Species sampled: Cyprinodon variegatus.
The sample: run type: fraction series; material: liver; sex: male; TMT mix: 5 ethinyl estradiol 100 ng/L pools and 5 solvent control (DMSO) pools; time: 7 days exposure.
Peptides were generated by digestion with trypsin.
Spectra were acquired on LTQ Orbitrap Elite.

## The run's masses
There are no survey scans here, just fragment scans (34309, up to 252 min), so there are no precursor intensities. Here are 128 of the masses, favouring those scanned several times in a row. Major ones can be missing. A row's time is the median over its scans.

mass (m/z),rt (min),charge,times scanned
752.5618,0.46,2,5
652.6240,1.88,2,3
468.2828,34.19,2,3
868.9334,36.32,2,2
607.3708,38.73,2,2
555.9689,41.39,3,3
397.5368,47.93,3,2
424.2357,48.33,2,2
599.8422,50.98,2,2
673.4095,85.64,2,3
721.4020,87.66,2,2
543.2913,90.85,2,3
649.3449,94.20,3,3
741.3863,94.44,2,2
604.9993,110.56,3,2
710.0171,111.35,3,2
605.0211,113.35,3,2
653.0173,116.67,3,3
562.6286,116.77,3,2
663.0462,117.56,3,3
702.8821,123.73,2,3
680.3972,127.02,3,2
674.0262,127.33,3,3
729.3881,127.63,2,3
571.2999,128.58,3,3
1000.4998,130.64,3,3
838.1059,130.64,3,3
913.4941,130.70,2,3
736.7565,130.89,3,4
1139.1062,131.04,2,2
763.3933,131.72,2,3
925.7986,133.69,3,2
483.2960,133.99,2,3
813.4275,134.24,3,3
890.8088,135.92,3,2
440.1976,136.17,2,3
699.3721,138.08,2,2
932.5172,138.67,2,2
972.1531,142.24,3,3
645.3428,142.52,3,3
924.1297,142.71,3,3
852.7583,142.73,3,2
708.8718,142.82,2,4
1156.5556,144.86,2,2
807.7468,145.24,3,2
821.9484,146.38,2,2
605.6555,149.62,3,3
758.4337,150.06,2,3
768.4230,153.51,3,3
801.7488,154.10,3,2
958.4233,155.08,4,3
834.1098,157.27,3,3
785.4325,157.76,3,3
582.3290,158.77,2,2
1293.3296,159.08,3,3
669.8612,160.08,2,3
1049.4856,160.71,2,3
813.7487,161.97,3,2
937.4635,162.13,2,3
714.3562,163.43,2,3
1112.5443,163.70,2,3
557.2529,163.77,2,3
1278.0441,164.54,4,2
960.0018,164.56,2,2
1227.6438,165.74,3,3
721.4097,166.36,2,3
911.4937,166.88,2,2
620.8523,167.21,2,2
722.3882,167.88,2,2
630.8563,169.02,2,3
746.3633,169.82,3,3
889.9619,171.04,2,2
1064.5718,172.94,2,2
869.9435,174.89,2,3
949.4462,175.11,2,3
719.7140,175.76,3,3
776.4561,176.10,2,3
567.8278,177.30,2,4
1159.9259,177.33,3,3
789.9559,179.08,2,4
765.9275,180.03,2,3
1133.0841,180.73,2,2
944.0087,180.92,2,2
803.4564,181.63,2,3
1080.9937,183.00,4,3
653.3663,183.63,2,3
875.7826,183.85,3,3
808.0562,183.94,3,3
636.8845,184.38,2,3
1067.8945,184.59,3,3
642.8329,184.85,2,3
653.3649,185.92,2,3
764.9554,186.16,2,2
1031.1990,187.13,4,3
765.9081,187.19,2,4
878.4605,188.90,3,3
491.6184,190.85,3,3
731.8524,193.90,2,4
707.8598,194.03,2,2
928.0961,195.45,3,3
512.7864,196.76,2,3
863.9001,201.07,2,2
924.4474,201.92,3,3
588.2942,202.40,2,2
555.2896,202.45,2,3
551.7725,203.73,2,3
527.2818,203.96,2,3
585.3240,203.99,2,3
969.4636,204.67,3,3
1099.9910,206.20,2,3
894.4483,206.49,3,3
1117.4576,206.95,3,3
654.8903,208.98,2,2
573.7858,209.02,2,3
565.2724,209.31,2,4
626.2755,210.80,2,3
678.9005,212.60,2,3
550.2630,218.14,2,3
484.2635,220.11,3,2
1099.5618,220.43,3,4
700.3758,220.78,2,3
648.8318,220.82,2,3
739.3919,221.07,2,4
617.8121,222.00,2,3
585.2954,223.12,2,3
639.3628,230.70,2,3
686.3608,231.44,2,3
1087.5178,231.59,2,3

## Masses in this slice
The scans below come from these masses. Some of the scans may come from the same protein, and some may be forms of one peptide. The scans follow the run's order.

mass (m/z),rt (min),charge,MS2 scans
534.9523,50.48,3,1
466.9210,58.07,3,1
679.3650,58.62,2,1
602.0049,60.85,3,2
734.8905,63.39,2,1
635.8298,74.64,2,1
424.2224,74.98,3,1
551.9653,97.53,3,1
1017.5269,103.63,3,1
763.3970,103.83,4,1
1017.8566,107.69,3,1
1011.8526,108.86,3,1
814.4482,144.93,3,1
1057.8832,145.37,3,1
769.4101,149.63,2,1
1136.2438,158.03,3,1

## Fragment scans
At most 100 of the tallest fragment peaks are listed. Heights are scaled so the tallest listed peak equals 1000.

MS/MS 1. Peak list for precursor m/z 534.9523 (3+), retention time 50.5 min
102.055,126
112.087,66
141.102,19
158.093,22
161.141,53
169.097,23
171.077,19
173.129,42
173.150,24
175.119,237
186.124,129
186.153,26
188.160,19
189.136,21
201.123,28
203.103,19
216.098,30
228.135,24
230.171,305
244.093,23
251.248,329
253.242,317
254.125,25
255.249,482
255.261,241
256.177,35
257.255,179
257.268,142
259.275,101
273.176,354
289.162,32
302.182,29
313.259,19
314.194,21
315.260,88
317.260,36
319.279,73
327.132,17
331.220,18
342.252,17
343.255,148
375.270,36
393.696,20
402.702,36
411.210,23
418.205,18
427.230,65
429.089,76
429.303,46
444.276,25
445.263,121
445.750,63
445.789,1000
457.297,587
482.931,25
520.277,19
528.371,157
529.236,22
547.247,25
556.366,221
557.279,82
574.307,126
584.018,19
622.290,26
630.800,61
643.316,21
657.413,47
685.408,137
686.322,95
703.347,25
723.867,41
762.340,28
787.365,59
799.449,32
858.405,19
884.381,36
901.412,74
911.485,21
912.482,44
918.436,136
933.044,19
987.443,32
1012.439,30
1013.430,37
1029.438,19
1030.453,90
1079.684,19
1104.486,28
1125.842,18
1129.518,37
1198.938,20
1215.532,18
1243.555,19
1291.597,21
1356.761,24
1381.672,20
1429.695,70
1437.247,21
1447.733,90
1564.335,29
Rank 1: (+229.16)-INVENTEENRR (99%)
Protein: Fructose-bisphosphate aldolase (A0A3Q2GRH8)
Fragment assignments:
457.297 b2
230.171 tag ion
175.119 y1
556.366 b3
528.371 a3
343.255 b1
685.408 b4
918.436 y7
574.307 y4
102.055 immonium E
445.263 y3
686.322 y5-NH3
1030.453 y8-NH3
315.260 a1
557.279 y4-NH3
901.412 y7-NH3
112.087 immonium R-NH3
630.800 y10^2
787.365 y6-NH3
657.413 a4
429.303 a2
1129.518 y9-NH3
402.702 y6^2
799.449 b5
622.290 y10-NH3^2
703.347 y5
529.236 int EENR
158.093 y1-NH3
314.194 y2-NH3
393.696 y6-H2O^2
1243.555 y10-NH3
331.220 y2

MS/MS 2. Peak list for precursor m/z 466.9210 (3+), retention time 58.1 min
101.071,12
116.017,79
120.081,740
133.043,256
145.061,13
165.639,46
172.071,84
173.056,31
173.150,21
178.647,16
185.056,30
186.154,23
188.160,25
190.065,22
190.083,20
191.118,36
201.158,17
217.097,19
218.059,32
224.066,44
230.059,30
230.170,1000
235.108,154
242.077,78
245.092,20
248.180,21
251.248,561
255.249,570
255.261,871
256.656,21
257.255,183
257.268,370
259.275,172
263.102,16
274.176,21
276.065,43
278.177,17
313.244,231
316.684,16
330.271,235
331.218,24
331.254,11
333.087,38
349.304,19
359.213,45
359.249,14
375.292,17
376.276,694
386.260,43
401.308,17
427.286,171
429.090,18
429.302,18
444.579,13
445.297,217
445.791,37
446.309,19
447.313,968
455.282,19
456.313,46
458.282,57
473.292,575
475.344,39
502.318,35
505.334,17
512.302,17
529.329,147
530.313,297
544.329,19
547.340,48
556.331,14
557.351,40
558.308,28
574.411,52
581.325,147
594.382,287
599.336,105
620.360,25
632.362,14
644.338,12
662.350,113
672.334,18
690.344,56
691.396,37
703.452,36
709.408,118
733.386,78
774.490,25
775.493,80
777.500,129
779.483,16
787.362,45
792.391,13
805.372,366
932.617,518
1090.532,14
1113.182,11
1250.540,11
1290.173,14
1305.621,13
Rank 1: K(+229.16)DGC(+57.02)DFAK(+229.16) (90%); (+229.16)-KDGC(+57.02)DFAK(+229.16) (5%)
The peaks do not settle the modification site.
Protein: Fructose-bisphosphate aldolase (A0A3Q2GRH8)
Fragment assignments, assuming the first:
230.170 tag ion
447.313 y2
120.081 immonium F
376.276 y1
473.292 b2
805.372 b5
530.313 b3
594.382 y3
133.043 immonium C(cam)
330.271 a1
445.297 a2
709.408 y4
662.350 a4
690.344 b4
787.362 b5-H2O
333.087 int DGC(+57.02)
691.396 y4-H2O
502.318 a3
256.656 b3-H2O^2
455.282 b2-H2O
672.334 b4-H2O
429.302 y2-H2O
512.302 b3-H2O
359.249 y1-NH3

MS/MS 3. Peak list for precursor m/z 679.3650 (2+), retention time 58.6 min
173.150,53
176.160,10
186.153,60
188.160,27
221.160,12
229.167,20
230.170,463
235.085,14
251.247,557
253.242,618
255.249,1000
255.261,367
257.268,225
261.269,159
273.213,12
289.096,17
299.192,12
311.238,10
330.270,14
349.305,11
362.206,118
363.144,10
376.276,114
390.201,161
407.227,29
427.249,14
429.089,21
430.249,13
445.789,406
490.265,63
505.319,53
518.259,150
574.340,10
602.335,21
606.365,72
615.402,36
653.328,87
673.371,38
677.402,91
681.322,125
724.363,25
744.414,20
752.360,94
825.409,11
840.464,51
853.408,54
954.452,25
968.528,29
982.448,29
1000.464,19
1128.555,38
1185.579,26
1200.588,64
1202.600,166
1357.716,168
Rank 1: (+229.16)-C(+57.02)QYATEK(+229.16) (99%)
Protein: Fructose-bisphosphate aldolase (A0A3Q2GRH8)
Fragment assignments:
230.170 tag ion
1357.716 p
390.201 b1
518.259 b2
681.322 b3
362.206 a1
376.276 y1
752.360 b4
677.402 y4
653.328 a3
606.365 y3
490.265 a2
853.408 b5
505.319 y2
840.464 y5
982.448 b6
968.528 y6
724.363 a4
954.452 a6
825.409 a5

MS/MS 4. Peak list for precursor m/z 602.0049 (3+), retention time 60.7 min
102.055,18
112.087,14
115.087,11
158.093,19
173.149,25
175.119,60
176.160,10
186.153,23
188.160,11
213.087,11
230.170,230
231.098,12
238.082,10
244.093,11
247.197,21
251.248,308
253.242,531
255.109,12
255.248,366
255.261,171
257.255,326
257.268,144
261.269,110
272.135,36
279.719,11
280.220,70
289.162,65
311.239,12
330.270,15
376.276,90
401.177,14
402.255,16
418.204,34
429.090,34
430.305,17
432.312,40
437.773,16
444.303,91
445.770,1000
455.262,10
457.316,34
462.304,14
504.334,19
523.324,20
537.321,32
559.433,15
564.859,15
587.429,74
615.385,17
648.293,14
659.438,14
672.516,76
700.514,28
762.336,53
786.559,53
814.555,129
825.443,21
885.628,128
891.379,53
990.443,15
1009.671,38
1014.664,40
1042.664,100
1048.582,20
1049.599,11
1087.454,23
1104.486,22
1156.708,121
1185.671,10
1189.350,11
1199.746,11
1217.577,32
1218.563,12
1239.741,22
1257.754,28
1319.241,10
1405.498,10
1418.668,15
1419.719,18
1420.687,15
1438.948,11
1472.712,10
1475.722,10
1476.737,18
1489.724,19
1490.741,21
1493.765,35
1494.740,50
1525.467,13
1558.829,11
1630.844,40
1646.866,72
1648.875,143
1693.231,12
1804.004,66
Rank 1: (+229.16)-K(+229.16)INVENTEENR (99%)
Protein: Fructose-bisphosphate aldolase (A0A3Q2GRH8)
Fragment assignments:
230.170 tag ion
814.555 b3
1156.708 b6
1042.664 b5
672.516 a2
587.429 b1
1804.004 p
289.162 y2
175.119 y1
891.379 y7
762.336 y6
786.559 a3
1014.664 a5
272.135 y2-NH3
418.204 y3
457.316 b4^2
1217.577 y10
700.514 b2
1257.754 b7
1087.454 y9-NH3
1104.486 y9
1239.741 b7-H2O
158.093 y1-NH3
102.055 immonium E
559.433 a1
990.443 y8
112.087 immonium R-NH3
401.177 y3-NH3
648.293 y5

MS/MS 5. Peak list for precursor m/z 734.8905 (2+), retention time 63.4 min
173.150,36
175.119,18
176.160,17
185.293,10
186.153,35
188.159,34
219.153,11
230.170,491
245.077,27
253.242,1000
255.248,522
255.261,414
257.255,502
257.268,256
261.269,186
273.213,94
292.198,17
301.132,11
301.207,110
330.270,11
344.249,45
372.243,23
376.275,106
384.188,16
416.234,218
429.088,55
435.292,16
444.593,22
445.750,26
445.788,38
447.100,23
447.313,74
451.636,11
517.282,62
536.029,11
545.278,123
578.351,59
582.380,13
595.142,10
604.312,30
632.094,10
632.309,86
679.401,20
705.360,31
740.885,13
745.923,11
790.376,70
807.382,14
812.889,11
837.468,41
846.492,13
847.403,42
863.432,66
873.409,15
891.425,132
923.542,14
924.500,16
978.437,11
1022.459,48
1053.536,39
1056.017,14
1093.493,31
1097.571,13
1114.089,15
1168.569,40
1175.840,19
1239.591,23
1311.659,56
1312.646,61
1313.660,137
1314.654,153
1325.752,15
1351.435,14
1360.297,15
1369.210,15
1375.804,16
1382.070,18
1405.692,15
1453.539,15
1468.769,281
Rank 1: (+229.16)-ADESTGTMAK(+229.16) (99%)
Protein: Fructose-bisphosphate aldolase (A0A3Q2GRH8)
Fragment assignments:
230.170 tag ion
1468.769 p
416.234 b2
891.425 b7
545.278 b3
301.207 b1
376.275 y1
273.213 a1
632.309 b4
447.313 y2
790.376 b6
863.432 a7
517.282 a3
578.351 y3
1022.459 b8
837.468 y6
1168.569 y9
1053.536 y8
1093.493 b9
604.312 a4
679.401 y4
924.500 y7
873.409 b7-H2O

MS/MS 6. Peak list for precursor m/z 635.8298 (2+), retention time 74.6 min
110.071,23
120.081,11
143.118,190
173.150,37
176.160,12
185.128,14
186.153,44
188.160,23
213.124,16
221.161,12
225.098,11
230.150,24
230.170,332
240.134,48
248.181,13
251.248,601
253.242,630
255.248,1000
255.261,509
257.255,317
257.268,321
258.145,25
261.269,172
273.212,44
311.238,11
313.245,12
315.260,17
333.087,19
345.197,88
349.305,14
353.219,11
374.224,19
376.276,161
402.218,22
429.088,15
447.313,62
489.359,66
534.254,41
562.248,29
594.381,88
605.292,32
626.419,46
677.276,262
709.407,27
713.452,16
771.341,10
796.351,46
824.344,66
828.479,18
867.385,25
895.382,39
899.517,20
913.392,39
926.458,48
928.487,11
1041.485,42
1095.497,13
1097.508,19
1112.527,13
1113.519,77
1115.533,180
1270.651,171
Relative to scan 2, the neutral mass is about 128.10 Da lighter. The peaks in common include scan 2's y1, y2, y3 and y4. Moved by the same mass: scan 2's b2 to 345.197 (b1 here), b3 to 402.218 (b2 here), b4 to 562.248 (b3 here), b5 to 677.276 (b4 here).
Rank 1: (+229.16)-DGC(+57.02)DFAK(+229.16) (99%)
Protein: Fructose-bisphosphate aldolase (A0A3Q2GRH8)
Fragment assignments:
230.170 tag ion
677.276 b4
1270.651 p
376.276 y1
345.197 b1
594.381 y3
824.344 b5
447.313 y2
926.458 y6
796.351 a5
534.254 a3
895.382 b6
562.248 b3
709.407 y4
867.385 a6
402.218 b2
374.224 a2
120.081 immonium F

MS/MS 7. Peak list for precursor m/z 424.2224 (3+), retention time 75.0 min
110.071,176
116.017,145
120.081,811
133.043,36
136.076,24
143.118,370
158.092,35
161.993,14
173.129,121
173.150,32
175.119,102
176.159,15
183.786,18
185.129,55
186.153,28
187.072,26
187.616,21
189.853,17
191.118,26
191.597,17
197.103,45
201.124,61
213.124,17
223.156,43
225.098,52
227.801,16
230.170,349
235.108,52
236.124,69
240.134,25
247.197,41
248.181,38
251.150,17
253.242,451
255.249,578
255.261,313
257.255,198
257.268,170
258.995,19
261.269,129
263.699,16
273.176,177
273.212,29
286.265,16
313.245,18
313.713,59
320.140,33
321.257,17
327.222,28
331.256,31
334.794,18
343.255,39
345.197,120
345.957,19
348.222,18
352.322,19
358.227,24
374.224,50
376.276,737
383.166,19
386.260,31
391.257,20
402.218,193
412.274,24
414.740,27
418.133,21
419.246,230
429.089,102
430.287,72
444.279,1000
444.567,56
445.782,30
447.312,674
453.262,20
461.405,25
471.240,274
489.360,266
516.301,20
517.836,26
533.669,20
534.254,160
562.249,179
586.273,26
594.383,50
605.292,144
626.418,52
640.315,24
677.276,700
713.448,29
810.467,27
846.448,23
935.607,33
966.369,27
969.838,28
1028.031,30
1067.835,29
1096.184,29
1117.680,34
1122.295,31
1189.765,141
The same neutral mass as scan 6, in a different charge state and at about the same time. Recurring here: that scan's b1, b2, b3, b4, y1, y2 and y3.
Rank 1: (+229.16)-DGC(+57.02)DFAK(+229.16) (99%)
Protein: Fructose-bisphosphate aldolase (A0A3Q2GRH8)
Fragment assignments:
120.081 immonium F
376.276 y1
677.276 b4
447.312 y2
230.170 tag ion
402.218 b2
562.249 b3
534.254 a3
345.197 b1
430.287 y2-NH3
374.224 a2
594.383 y3
133.043 immonium C(cam)

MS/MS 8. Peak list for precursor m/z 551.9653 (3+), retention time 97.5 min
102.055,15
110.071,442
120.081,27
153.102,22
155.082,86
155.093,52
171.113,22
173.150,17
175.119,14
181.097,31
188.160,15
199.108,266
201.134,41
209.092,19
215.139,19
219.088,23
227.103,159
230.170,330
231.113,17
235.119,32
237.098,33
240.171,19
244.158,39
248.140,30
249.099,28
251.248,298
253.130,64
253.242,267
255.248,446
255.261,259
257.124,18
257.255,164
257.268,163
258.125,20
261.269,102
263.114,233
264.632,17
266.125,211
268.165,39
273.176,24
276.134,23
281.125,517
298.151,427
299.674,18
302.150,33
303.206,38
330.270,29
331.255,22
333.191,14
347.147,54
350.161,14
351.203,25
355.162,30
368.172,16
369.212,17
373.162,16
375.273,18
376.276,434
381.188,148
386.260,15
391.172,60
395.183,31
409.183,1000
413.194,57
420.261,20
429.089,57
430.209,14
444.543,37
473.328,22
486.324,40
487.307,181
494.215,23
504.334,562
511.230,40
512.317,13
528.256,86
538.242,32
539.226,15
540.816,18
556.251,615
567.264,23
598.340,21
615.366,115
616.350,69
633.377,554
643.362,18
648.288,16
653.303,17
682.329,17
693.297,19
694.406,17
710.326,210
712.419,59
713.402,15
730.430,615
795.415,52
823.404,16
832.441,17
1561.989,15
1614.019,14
Rank 1: (+42.01)-THQFPGLTPEQK(+229.16) (99%)
Protein: Fructose-bisphosphate aldolase (A0A3Q2GRH8)
Fragment assignments:
409.183 b3
556.251 b4
730.430 y4
504.334 y2
633.377 y3
281.125 b2
110.071 immonium H
376.276 y1
230.170 tag ion
199.108 int TP
263.114 b2-H2O
266.125 int HQ
710.326 b6
487.307 y2-NH3
227.103 int PE
381.188 a3
615.366 y3-H2O
528.256 a4
155.082 int PG
616.350 y3-NH3
253.130 a2
391.172 b3-H2O
712.419 y4-H2O
413.194 int HQF
795.415 a7
486.324 y2-H2O
244.158 y2-NH3^2
268.165 int PGL
302.150 int FPG
538.242 b4-H2O
181.097 int TP-H2O
355.162 int PEQ
248.140 int QF-CO
120.081 immonium F
567.264 b10-NH3^2
276.134 int QF
171.113 int GL
209.092 int PE-H2O
693.297 b6-NH3
215.139 int LT
540.816 y8-H2O^2
682.329 a6
369.212 int PGLT
653.303 b5
823.404 b7
713.402 y4-NH3
102.055 immonium E
539.226 b4-NH3
430.209 int QFPG

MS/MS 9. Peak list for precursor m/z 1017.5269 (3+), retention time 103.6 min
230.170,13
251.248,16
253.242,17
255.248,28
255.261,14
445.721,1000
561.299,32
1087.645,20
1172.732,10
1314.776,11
Rank 1: (+229.16)-VDK(+229.16)GTAGLNGTDGETTTQGLDGLSER (60%); something unlisted (40%)
Protein: Fructose-bisphosphate aldolase (A0A3Q2GRH8), if the peptide is right
Fragment assignments:
561.299 y5
1087.645 b7
230.170 tag ion
1314.776 b9

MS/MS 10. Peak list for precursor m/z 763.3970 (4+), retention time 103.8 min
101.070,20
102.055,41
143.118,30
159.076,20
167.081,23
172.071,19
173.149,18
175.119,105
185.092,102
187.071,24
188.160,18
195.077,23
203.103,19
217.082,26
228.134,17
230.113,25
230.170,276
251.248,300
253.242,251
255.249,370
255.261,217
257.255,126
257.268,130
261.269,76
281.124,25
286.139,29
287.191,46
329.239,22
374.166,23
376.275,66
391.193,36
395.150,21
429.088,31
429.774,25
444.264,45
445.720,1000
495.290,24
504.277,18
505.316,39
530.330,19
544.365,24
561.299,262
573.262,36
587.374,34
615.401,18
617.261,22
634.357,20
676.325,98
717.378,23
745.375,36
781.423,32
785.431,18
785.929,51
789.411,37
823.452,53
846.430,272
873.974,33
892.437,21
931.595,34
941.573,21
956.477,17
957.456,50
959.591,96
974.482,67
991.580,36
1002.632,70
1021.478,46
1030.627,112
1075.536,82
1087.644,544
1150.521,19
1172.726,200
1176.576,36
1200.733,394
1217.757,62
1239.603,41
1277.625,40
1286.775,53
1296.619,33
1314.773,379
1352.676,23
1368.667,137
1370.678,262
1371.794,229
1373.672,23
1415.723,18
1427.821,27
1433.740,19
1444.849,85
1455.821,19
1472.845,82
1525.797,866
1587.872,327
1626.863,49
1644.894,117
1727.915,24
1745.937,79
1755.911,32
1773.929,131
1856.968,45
Rank 1: (+229.16)-VDK(+229.16)GTAGLNGTDGETTTQGLDGLSER (99%)
Protein: Fructose-bisphosphate aldolase (A0A3Q2GRH8)
Fragment assignments:
1087.644 b7
1200.733 b8
1314.773 b9
1587.872 b12
230.170 tag ion
846.430 y8
561.299 y5
1371.794 b10
1773.929 b14
1644.894 b13
1030.627 b6
175.119 y1
676.325 y6
959.591 b5
1444.849 a11
1075.536 y10
1472.845 b11
1745.937 a14
1002.632 a6
974.482 y9
1286.775 a9
785.929 b12-NH3^2
957.456 y9-NH3
444.264 b2
1856.968 b15-H2O
102.055 immonium E
1277.625 y12
789.411 y7
1176.576 y11
391.193 y3
587.374 int K(+229.16)GTA
931.595 a5
1755.911 b14-H2O
286.139 int GLD
230.113 int GTA
429.774 b4^2
374.166 y3-NH3
329.239 b1
941.573 b5-H2O
101.070 immonium Q
1455.821 b11-NH3
785.431 b12-H2O^2
504.277 y4
956.477 y9-H2O

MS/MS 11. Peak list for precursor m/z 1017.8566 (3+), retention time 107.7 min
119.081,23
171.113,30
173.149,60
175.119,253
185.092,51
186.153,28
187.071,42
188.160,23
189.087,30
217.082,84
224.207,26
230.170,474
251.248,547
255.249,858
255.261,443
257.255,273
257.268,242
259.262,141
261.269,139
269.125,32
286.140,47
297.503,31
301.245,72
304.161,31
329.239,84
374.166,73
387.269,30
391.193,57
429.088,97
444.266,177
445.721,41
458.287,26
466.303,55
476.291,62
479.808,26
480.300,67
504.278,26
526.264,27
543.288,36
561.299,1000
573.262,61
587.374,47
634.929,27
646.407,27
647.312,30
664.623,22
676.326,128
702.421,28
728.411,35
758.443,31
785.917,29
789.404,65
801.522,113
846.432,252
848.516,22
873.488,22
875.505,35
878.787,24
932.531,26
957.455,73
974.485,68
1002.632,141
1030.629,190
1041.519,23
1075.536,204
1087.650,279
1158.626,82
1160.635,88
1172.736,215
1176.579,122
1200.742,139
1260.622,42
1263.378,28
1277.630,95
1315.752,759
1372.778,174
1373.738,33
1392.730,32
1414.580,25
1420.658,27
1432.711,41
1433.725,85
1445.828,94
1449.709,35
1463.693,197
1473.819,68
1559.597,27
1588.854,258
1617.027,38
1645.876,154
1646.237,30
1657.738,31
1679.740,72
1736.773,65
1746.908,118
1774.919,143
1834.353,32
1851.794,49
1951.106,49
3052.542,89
Compared with scan 10, this peptide measures about 0.99 Da heavier. The peaks in common include that scan's y5, y6, y7, y8, y9, y10, y11 and y12. Shifted by that mass: scan 10's b9 to 1315.752, b10 to 1372.778, b11 to 1473.819, b12 to 1588.854, b13 to 1645.876.
Rank 1: (+229.16)-VDK(+229.16)GTAGLN(+0.98)GTDGETTTQGLDGLSER (99%)
Protein: Fructose-bisphosphate aldolase (A0A3Q2GRH8)
Fragment assignments:
561.299 y5
1315.752 b9
230.170 tag ion
1087.650 b7
1588.854 b12
175.119 y1
846.432 y8
1172.736 a8
1075.536 y10
1463.693 y14
1030.629 b6
444.266 b2
1372.778 b10
1645.876 b13
1774.919 b14
1002.632 a6
1200.742 b8
676.326 y6
1176.579 y11
801.522 b3
1277.630 y12
1445.828 a11
217.082 int TD
329.239 b1
957.455 y9-NH3
374.166 y3-NH3
301.245 a1
974.485 y9
1473.819 b11
480.300 b5^2
789.404 y7
1736.773 y17
391.193 y3
587.374 int K(+229.16)GTA
286.140 int GLN(+0.98)
187.071 int GE
543.288 y5-H2O
728.411 b11-H2O^2
304.161 y2
171.113 int GL
189.087 int TD-CO
785.917 b12-H2O^2
504.278 y4

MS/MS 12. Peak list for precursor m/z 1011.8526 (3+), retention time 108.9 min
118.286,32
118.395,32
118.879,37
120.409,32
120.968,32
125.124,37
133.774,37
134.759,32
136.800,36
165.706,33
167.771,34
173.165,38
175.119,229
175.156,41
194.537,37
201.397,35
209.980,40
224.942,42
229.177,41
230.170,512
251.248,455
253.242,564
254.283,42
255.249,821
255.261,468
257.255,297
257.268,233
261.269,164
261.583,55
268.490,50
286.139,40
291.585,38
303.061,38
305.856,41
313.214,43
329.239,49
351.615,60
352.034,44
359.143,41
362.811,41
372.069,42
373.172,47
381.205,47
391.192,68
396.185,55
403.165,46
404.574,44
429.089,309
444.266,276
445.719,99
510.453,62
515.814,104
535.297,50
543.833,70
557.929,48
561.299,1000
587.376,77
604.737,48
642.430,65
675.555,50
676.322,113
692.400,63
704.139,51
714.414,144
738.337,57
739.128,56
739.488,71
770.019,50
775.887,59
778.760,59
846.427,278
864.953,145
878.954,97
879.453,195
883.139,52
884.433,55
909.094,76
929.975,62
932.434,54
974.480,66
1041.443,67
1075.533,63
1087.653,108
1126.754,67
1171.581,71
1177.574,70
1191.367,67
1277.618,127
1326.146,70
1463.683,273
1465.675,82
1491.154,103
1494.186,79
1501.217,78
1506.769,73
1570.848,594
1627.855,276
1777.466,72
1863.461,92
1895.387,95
Against scan 10, the neutral mass is about 17.02 Da lighter. Recurring here: that scan's y1, y3, y5, y6, y8, y9, y10 and y12. Shifted by that mass: that scan's b12 to 1570.848, b13 to 1627.855.
Rank 1: (+229.16)-VDK(+229.16)GTAGLN(-17.03)GTDGETTTQGLDGLSER (70%); something unlisted (30%)
Protein: Fructose-bisphosphate aldolase (A0A3Q2GRH8), if the peptide is right
Fragment assignments:
561.299 y5
1570.848 b12
230.170 tag ion
846.427 y8
444.266 b2
1627.855 b13
1463.683 y14
175.119 y1
879.453 b14^2 13C
1277.618 y12
676.322 y6
1087.653 b7
515.814 b6^2
878.954 b14^2
391.192 y3
974.480 y9
1075.533 y10
329.239 b1
373.172 int DGLS
286.139 int GLD

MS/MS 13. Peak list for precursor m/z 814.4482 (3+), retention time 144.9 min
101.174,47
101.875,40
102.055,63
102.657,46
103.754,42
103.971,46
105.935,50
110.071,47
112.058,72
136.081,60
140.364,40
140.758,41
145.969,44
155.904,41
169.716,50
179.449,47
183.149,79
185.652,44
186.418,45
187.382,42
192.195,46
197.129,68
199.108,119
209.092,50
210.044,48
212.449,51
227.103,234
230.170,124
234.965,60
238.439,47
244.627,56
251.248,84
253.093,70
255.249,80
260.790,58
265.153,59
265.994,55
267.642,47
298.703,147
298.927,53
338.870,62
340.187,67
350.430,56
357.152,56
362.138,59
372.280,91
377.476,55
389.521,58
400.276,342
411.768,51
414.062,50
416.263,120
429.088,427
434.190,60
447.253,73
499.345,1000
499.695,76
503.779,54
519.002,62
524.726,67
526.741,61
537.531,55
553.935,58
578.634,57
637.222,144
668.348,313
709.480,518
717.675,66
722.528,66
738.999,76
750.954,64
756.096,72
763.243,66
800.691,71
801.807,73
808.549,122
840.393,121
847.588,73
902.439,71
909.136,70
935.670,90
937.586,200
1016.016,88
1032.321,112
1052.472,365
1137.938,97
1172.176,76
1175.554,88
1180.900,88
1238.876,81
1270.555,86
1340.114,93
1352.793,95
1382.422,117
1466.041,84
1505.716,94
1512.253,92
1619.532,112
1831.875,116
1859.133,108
Rank 1: (+229.16)-GLVPIVEPEILPDGDHDLQR (90%)
Protein: Fructose-bisphosphate aldolase (A0A3Q2GRH8)
Fragment assignments:
499.345 b3
709.480 b5
1052.472 y9
400.276 b2
668.348 y5
937.586 b7
637.222 int PDGDHD
230.170 tag ion
808.549 b6
840.393 y7
416.263 y3
372.280 a2
340.187 int PEI
102.055 immonium E
526.741 y9^2
110.071 immonium H

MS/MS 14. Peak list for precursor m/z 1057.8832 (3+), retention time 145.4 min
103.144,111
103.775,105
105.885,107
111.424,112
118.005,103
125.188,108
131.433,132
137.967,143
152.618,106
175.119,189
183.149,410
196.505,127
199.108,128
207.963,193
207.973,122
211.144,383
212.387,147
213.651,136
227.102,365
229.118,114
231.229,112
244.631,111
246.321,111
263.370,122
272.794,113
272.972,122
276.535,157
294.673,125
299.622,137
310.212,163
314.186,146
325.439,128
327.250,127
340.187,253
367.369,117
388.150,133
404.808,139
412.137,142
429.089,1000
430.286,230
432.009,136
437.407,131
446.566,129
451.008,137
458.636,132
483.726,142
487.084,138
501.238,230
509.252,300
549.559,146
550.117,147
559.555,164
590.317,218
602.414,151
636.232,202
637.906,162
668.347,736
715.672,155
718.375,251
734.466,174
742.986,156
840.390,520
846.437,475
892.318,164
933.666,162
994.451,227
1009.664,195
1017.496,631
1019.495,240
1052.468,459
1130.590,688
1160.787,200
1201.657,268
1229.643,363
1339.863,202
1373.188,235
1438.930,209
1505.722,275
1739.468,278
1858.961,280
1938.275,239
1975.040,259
Against scan 13, this peptide measures about 730.30 Da heavier. The peaks in common include scan 13's y5, y7 and y9. Moved by the same mass: that scan's b2 to 1130.590 (b8 here), b3 to 1229.643 (b9 here).
Rank 1: (+229.16)-SIC(+57.02)QQNGLVPIVEPEILPDGDHDLQR (90%)
Protein: Fructose-bisphosphate aldolase (A0A3Q2GRH8)
Fragment assignments:
668.347 y5
1130.590 b8
1017.496 b7
840.390 y7
846.437 b5
1052.468 y9
1229.643 b9
1201.657 a9
340.187 int PEI
718.375 b4
430.286 b2
590.317 b3
175.119 y1
310.212 int LVP

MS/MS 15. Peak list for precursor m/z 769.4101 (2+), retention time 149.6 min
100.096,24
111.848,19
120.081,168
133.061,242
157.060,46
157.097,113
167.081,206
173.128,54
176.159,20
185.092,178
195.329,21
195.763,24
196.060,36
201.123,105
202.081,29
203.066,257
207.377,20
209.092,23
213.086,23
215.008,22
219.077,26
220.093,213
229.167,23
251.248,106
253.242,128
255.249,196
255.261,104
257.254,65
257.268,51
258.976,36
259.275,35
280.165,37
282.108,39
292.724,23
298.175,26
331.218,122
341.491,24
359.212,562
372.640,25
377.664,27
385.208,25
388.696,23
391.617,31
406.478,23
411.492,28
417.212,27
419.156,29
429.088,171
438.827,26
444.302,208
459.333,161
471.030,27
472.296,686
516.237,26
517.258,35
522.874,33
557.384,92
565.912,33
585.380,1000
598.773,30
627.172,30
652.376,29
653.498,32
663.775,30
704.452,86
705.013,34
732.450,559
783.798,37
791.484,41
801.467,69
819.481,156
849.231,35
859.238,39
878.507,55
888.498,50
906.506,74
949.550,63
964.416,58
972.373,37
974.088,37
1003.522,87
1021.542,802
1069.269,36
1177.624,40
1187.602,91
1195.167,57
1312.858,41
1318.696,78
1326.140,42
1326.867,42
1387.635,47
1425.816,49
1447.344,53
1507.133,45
Rank 1: (+229.16)-EILFSSDPSISN (90%)
Protein: Fructose-bisphosphate aldolase (A0A3Q2GRH8)
Fragment assignments:
585.380 b3
1021.542 b7
472.296 b2
359.212 b1
732.450 b4
203.066 y2-NH3
133.061 y1
220.093 y2
444.302 a2
167.081 int PS-H2O
185.092 int PS
120.081 immonium F
819.481 b5
331.218 a1
157.097 int PS-CO
201.123 int SI
557.384 a3
1003.522 b7-H2O
704.452 a4
906.506 b6
801.467 b5-H2O
173.128 int SI-CO
888.498 b6-H2O
791.484 a5
280.165 int PSI-H2O
517.258 y5
202.081 y2-H2O
298.175 int PSI
385.208 int PSIS
213.086 int DP

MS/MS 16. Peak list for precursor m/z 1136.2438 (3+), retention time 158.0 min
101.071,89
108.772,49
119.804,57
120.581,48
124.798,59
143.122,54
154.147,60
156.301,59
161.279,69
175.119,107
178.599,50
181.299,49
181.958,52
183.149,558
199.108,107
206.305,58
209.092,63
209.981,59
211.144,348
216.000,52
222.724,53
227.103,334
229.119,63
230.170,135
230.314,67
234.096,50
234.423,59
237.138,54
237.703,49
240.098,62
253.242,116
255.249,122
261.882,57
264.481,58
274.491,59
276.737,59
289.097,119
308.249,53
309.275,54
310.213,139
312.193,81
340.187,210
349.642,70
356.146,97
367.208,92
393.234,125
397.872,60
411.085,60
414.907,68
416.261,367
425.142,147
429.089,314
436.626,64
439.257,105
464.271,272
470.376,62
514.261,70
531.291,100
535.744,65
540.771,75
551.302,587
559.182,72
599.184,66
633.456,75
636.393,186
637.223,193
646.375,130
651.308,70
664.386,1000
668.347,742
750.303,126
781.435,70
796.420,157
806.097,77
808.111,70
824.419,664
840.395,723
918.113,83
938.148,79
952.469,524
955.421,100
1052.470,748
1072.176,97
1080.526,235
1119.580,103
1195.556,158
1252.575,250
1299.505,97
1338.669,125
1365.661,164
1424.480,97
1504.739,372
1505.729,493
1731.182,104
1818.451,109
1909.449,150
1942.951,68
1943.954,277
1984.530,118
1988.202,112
Relative to scan 14, the neutral mass is about 235.08 Da heavier. Recurring here: that scan's y1, y5, y7 and y9. Shifted by that mass: that scan's b7 to 1252.575 (b9 here), b8 to 1365.661 (b10 here).
Rank 1: (+229.16)-YASIC(+57.02)QQN(+0.98)GLVPIVEPEILPDGDHDLQR (99%)
Protein: Fructose-bisphosphate aldolase (A0A3Q2GRH8)
Fragment assignments:
664.386 b4
1052.470 y9
668.347 y5
840.395 y7
824.419 b5
551.302 b3
183.149 int PI-CO
952.469 b6
1504.739 y13
416.261 y3
211.144 int PI
227.103 int EP
464.271 b2
1252.575 b9
1080.526 b7
340.187 int PEI
637.223 int PDGDHD
636.393 a4
1365.661 b10
1195.556 b8
796.420 a5
425.142 int DGDH
310.213 int LVP
230.170 tag ion
646.375 b4-H2O
393.234 b1
289.097 int C(+57.02)Q
175.119 y1
199.108 int EP-CO
439.257 int PIVE
531.291 y4
955.421 y8
356.146 int EPE
101.071 immonium Q
514.261 y4-NH3
651.308 y5-NH3
1942.951 y17
229.119 int VE
209.092 int EP-H2O

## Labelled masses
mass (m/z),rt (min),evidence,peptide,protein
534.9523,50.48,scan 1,(+229.16)-INVENTEENRR,Fructose-bisphosphate aldolase (A0A3Q2GRH8)
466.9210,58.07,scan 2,K(+229.16)DGC(+57.02)DFAK(+229.16) (site uncertain),Fructose-bisphosphate aldolase (A0A3Q2GRH8)
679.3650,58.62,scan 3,(+229.16)-C(+57.02)QYATEK(+229.16),Fructose-bisphosphate aldolase (A0A3Q2GRH8)
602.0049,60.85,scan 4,(+229.16)-K(+229.16)INVENTEENR,Fructose-bisphosphate aldolase (A0A3Q2GRH8)
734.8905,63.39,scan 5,(+229.16)-ADESTGTMAK(+229.16),Fructose-bisphosphate aldolase (A0A3Q2GRH8)
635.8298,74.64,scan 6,(+229.16)-DGC(+57.02)DFAK(+229.16),Fructose-bisphosphate aldolase (A0A3Q2GRH8)
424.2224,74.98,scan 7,(+229.16)-DGC(+57.02)DFAK(+229.16),Fructose-bisphosphate aldolase (A0A3Q2GRH8)
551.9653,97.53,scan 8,(+42.01)-THQFPGLTPEQK(+229.16),Fructose-bisphosphate aldolase (A0A3Q2GRH8)
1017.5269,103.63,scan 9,(+229.16)-VDK(+229.16)GTAGLNGTDGETTTQGLDGLSER (uncertain),"Fructose-bisphosphate aldolase (A0A3Q2GRH8), if the peptide is right"
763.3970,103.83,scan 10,(+229.16)-VDK(+229.16)GTAGLNGTDGETTTQGLDGLSER,Fructose-bisphosphate aldolase (A0A3Q2GRH8)
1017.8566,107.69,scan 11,(+229.16)-VDK(+229.16)GTAGLN(+0.98)GTDGETTTQGLDGLSER,Fructose-bisphosphate aldolase (A0A3Q2GRH8)
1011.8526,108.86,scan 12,(+229.16)-VDK(+229.16)GTAGLN(-17.03)GTDGETTTQGLDGLSER (uncertain),"Fructose-bisphosphate aldolase (A0A3Q2GRH8), if the peptide is right"
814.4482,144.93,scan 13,(+229.16)-GLVPIVEPEILPDGDHDLQR,Fructose-bisphosphate aldolase (A0A3Q2GRH8)
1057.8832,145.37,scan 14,(+229.16)-SIC(+57.02)QQNGLVPIVEPEILPDGDHDLQR,Fructose-bisphosphate aldolase (A0A3Q2GRH8)
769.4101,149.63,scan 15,(+229.16)-EILFSSDPSISN,Fructose-bisphosphate aldolase (A0A3Q2GRH8)
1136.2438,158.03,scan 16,(+229.16)-YASIC(+57.02)QQN(+0.98)GLVPIVEPEILPDGDHDLQR,Fructose-bisphosphate aldolase (A0A3Q2GRH8)

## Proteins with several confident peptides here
- Scans 1, 2, 3, 4, 5, 6, 7, 8, 10, 11, 13, 14, 15 and 16: 12 peptides of Fructose-bisphosphate aldolase (A0A3Q2GRH8). These scans cover residues 2-13, 33-42, 46-57, 61-72, 109-134, 140-147 and 174-208 of its 364 residues. Scans 9 and 12 may belong here too.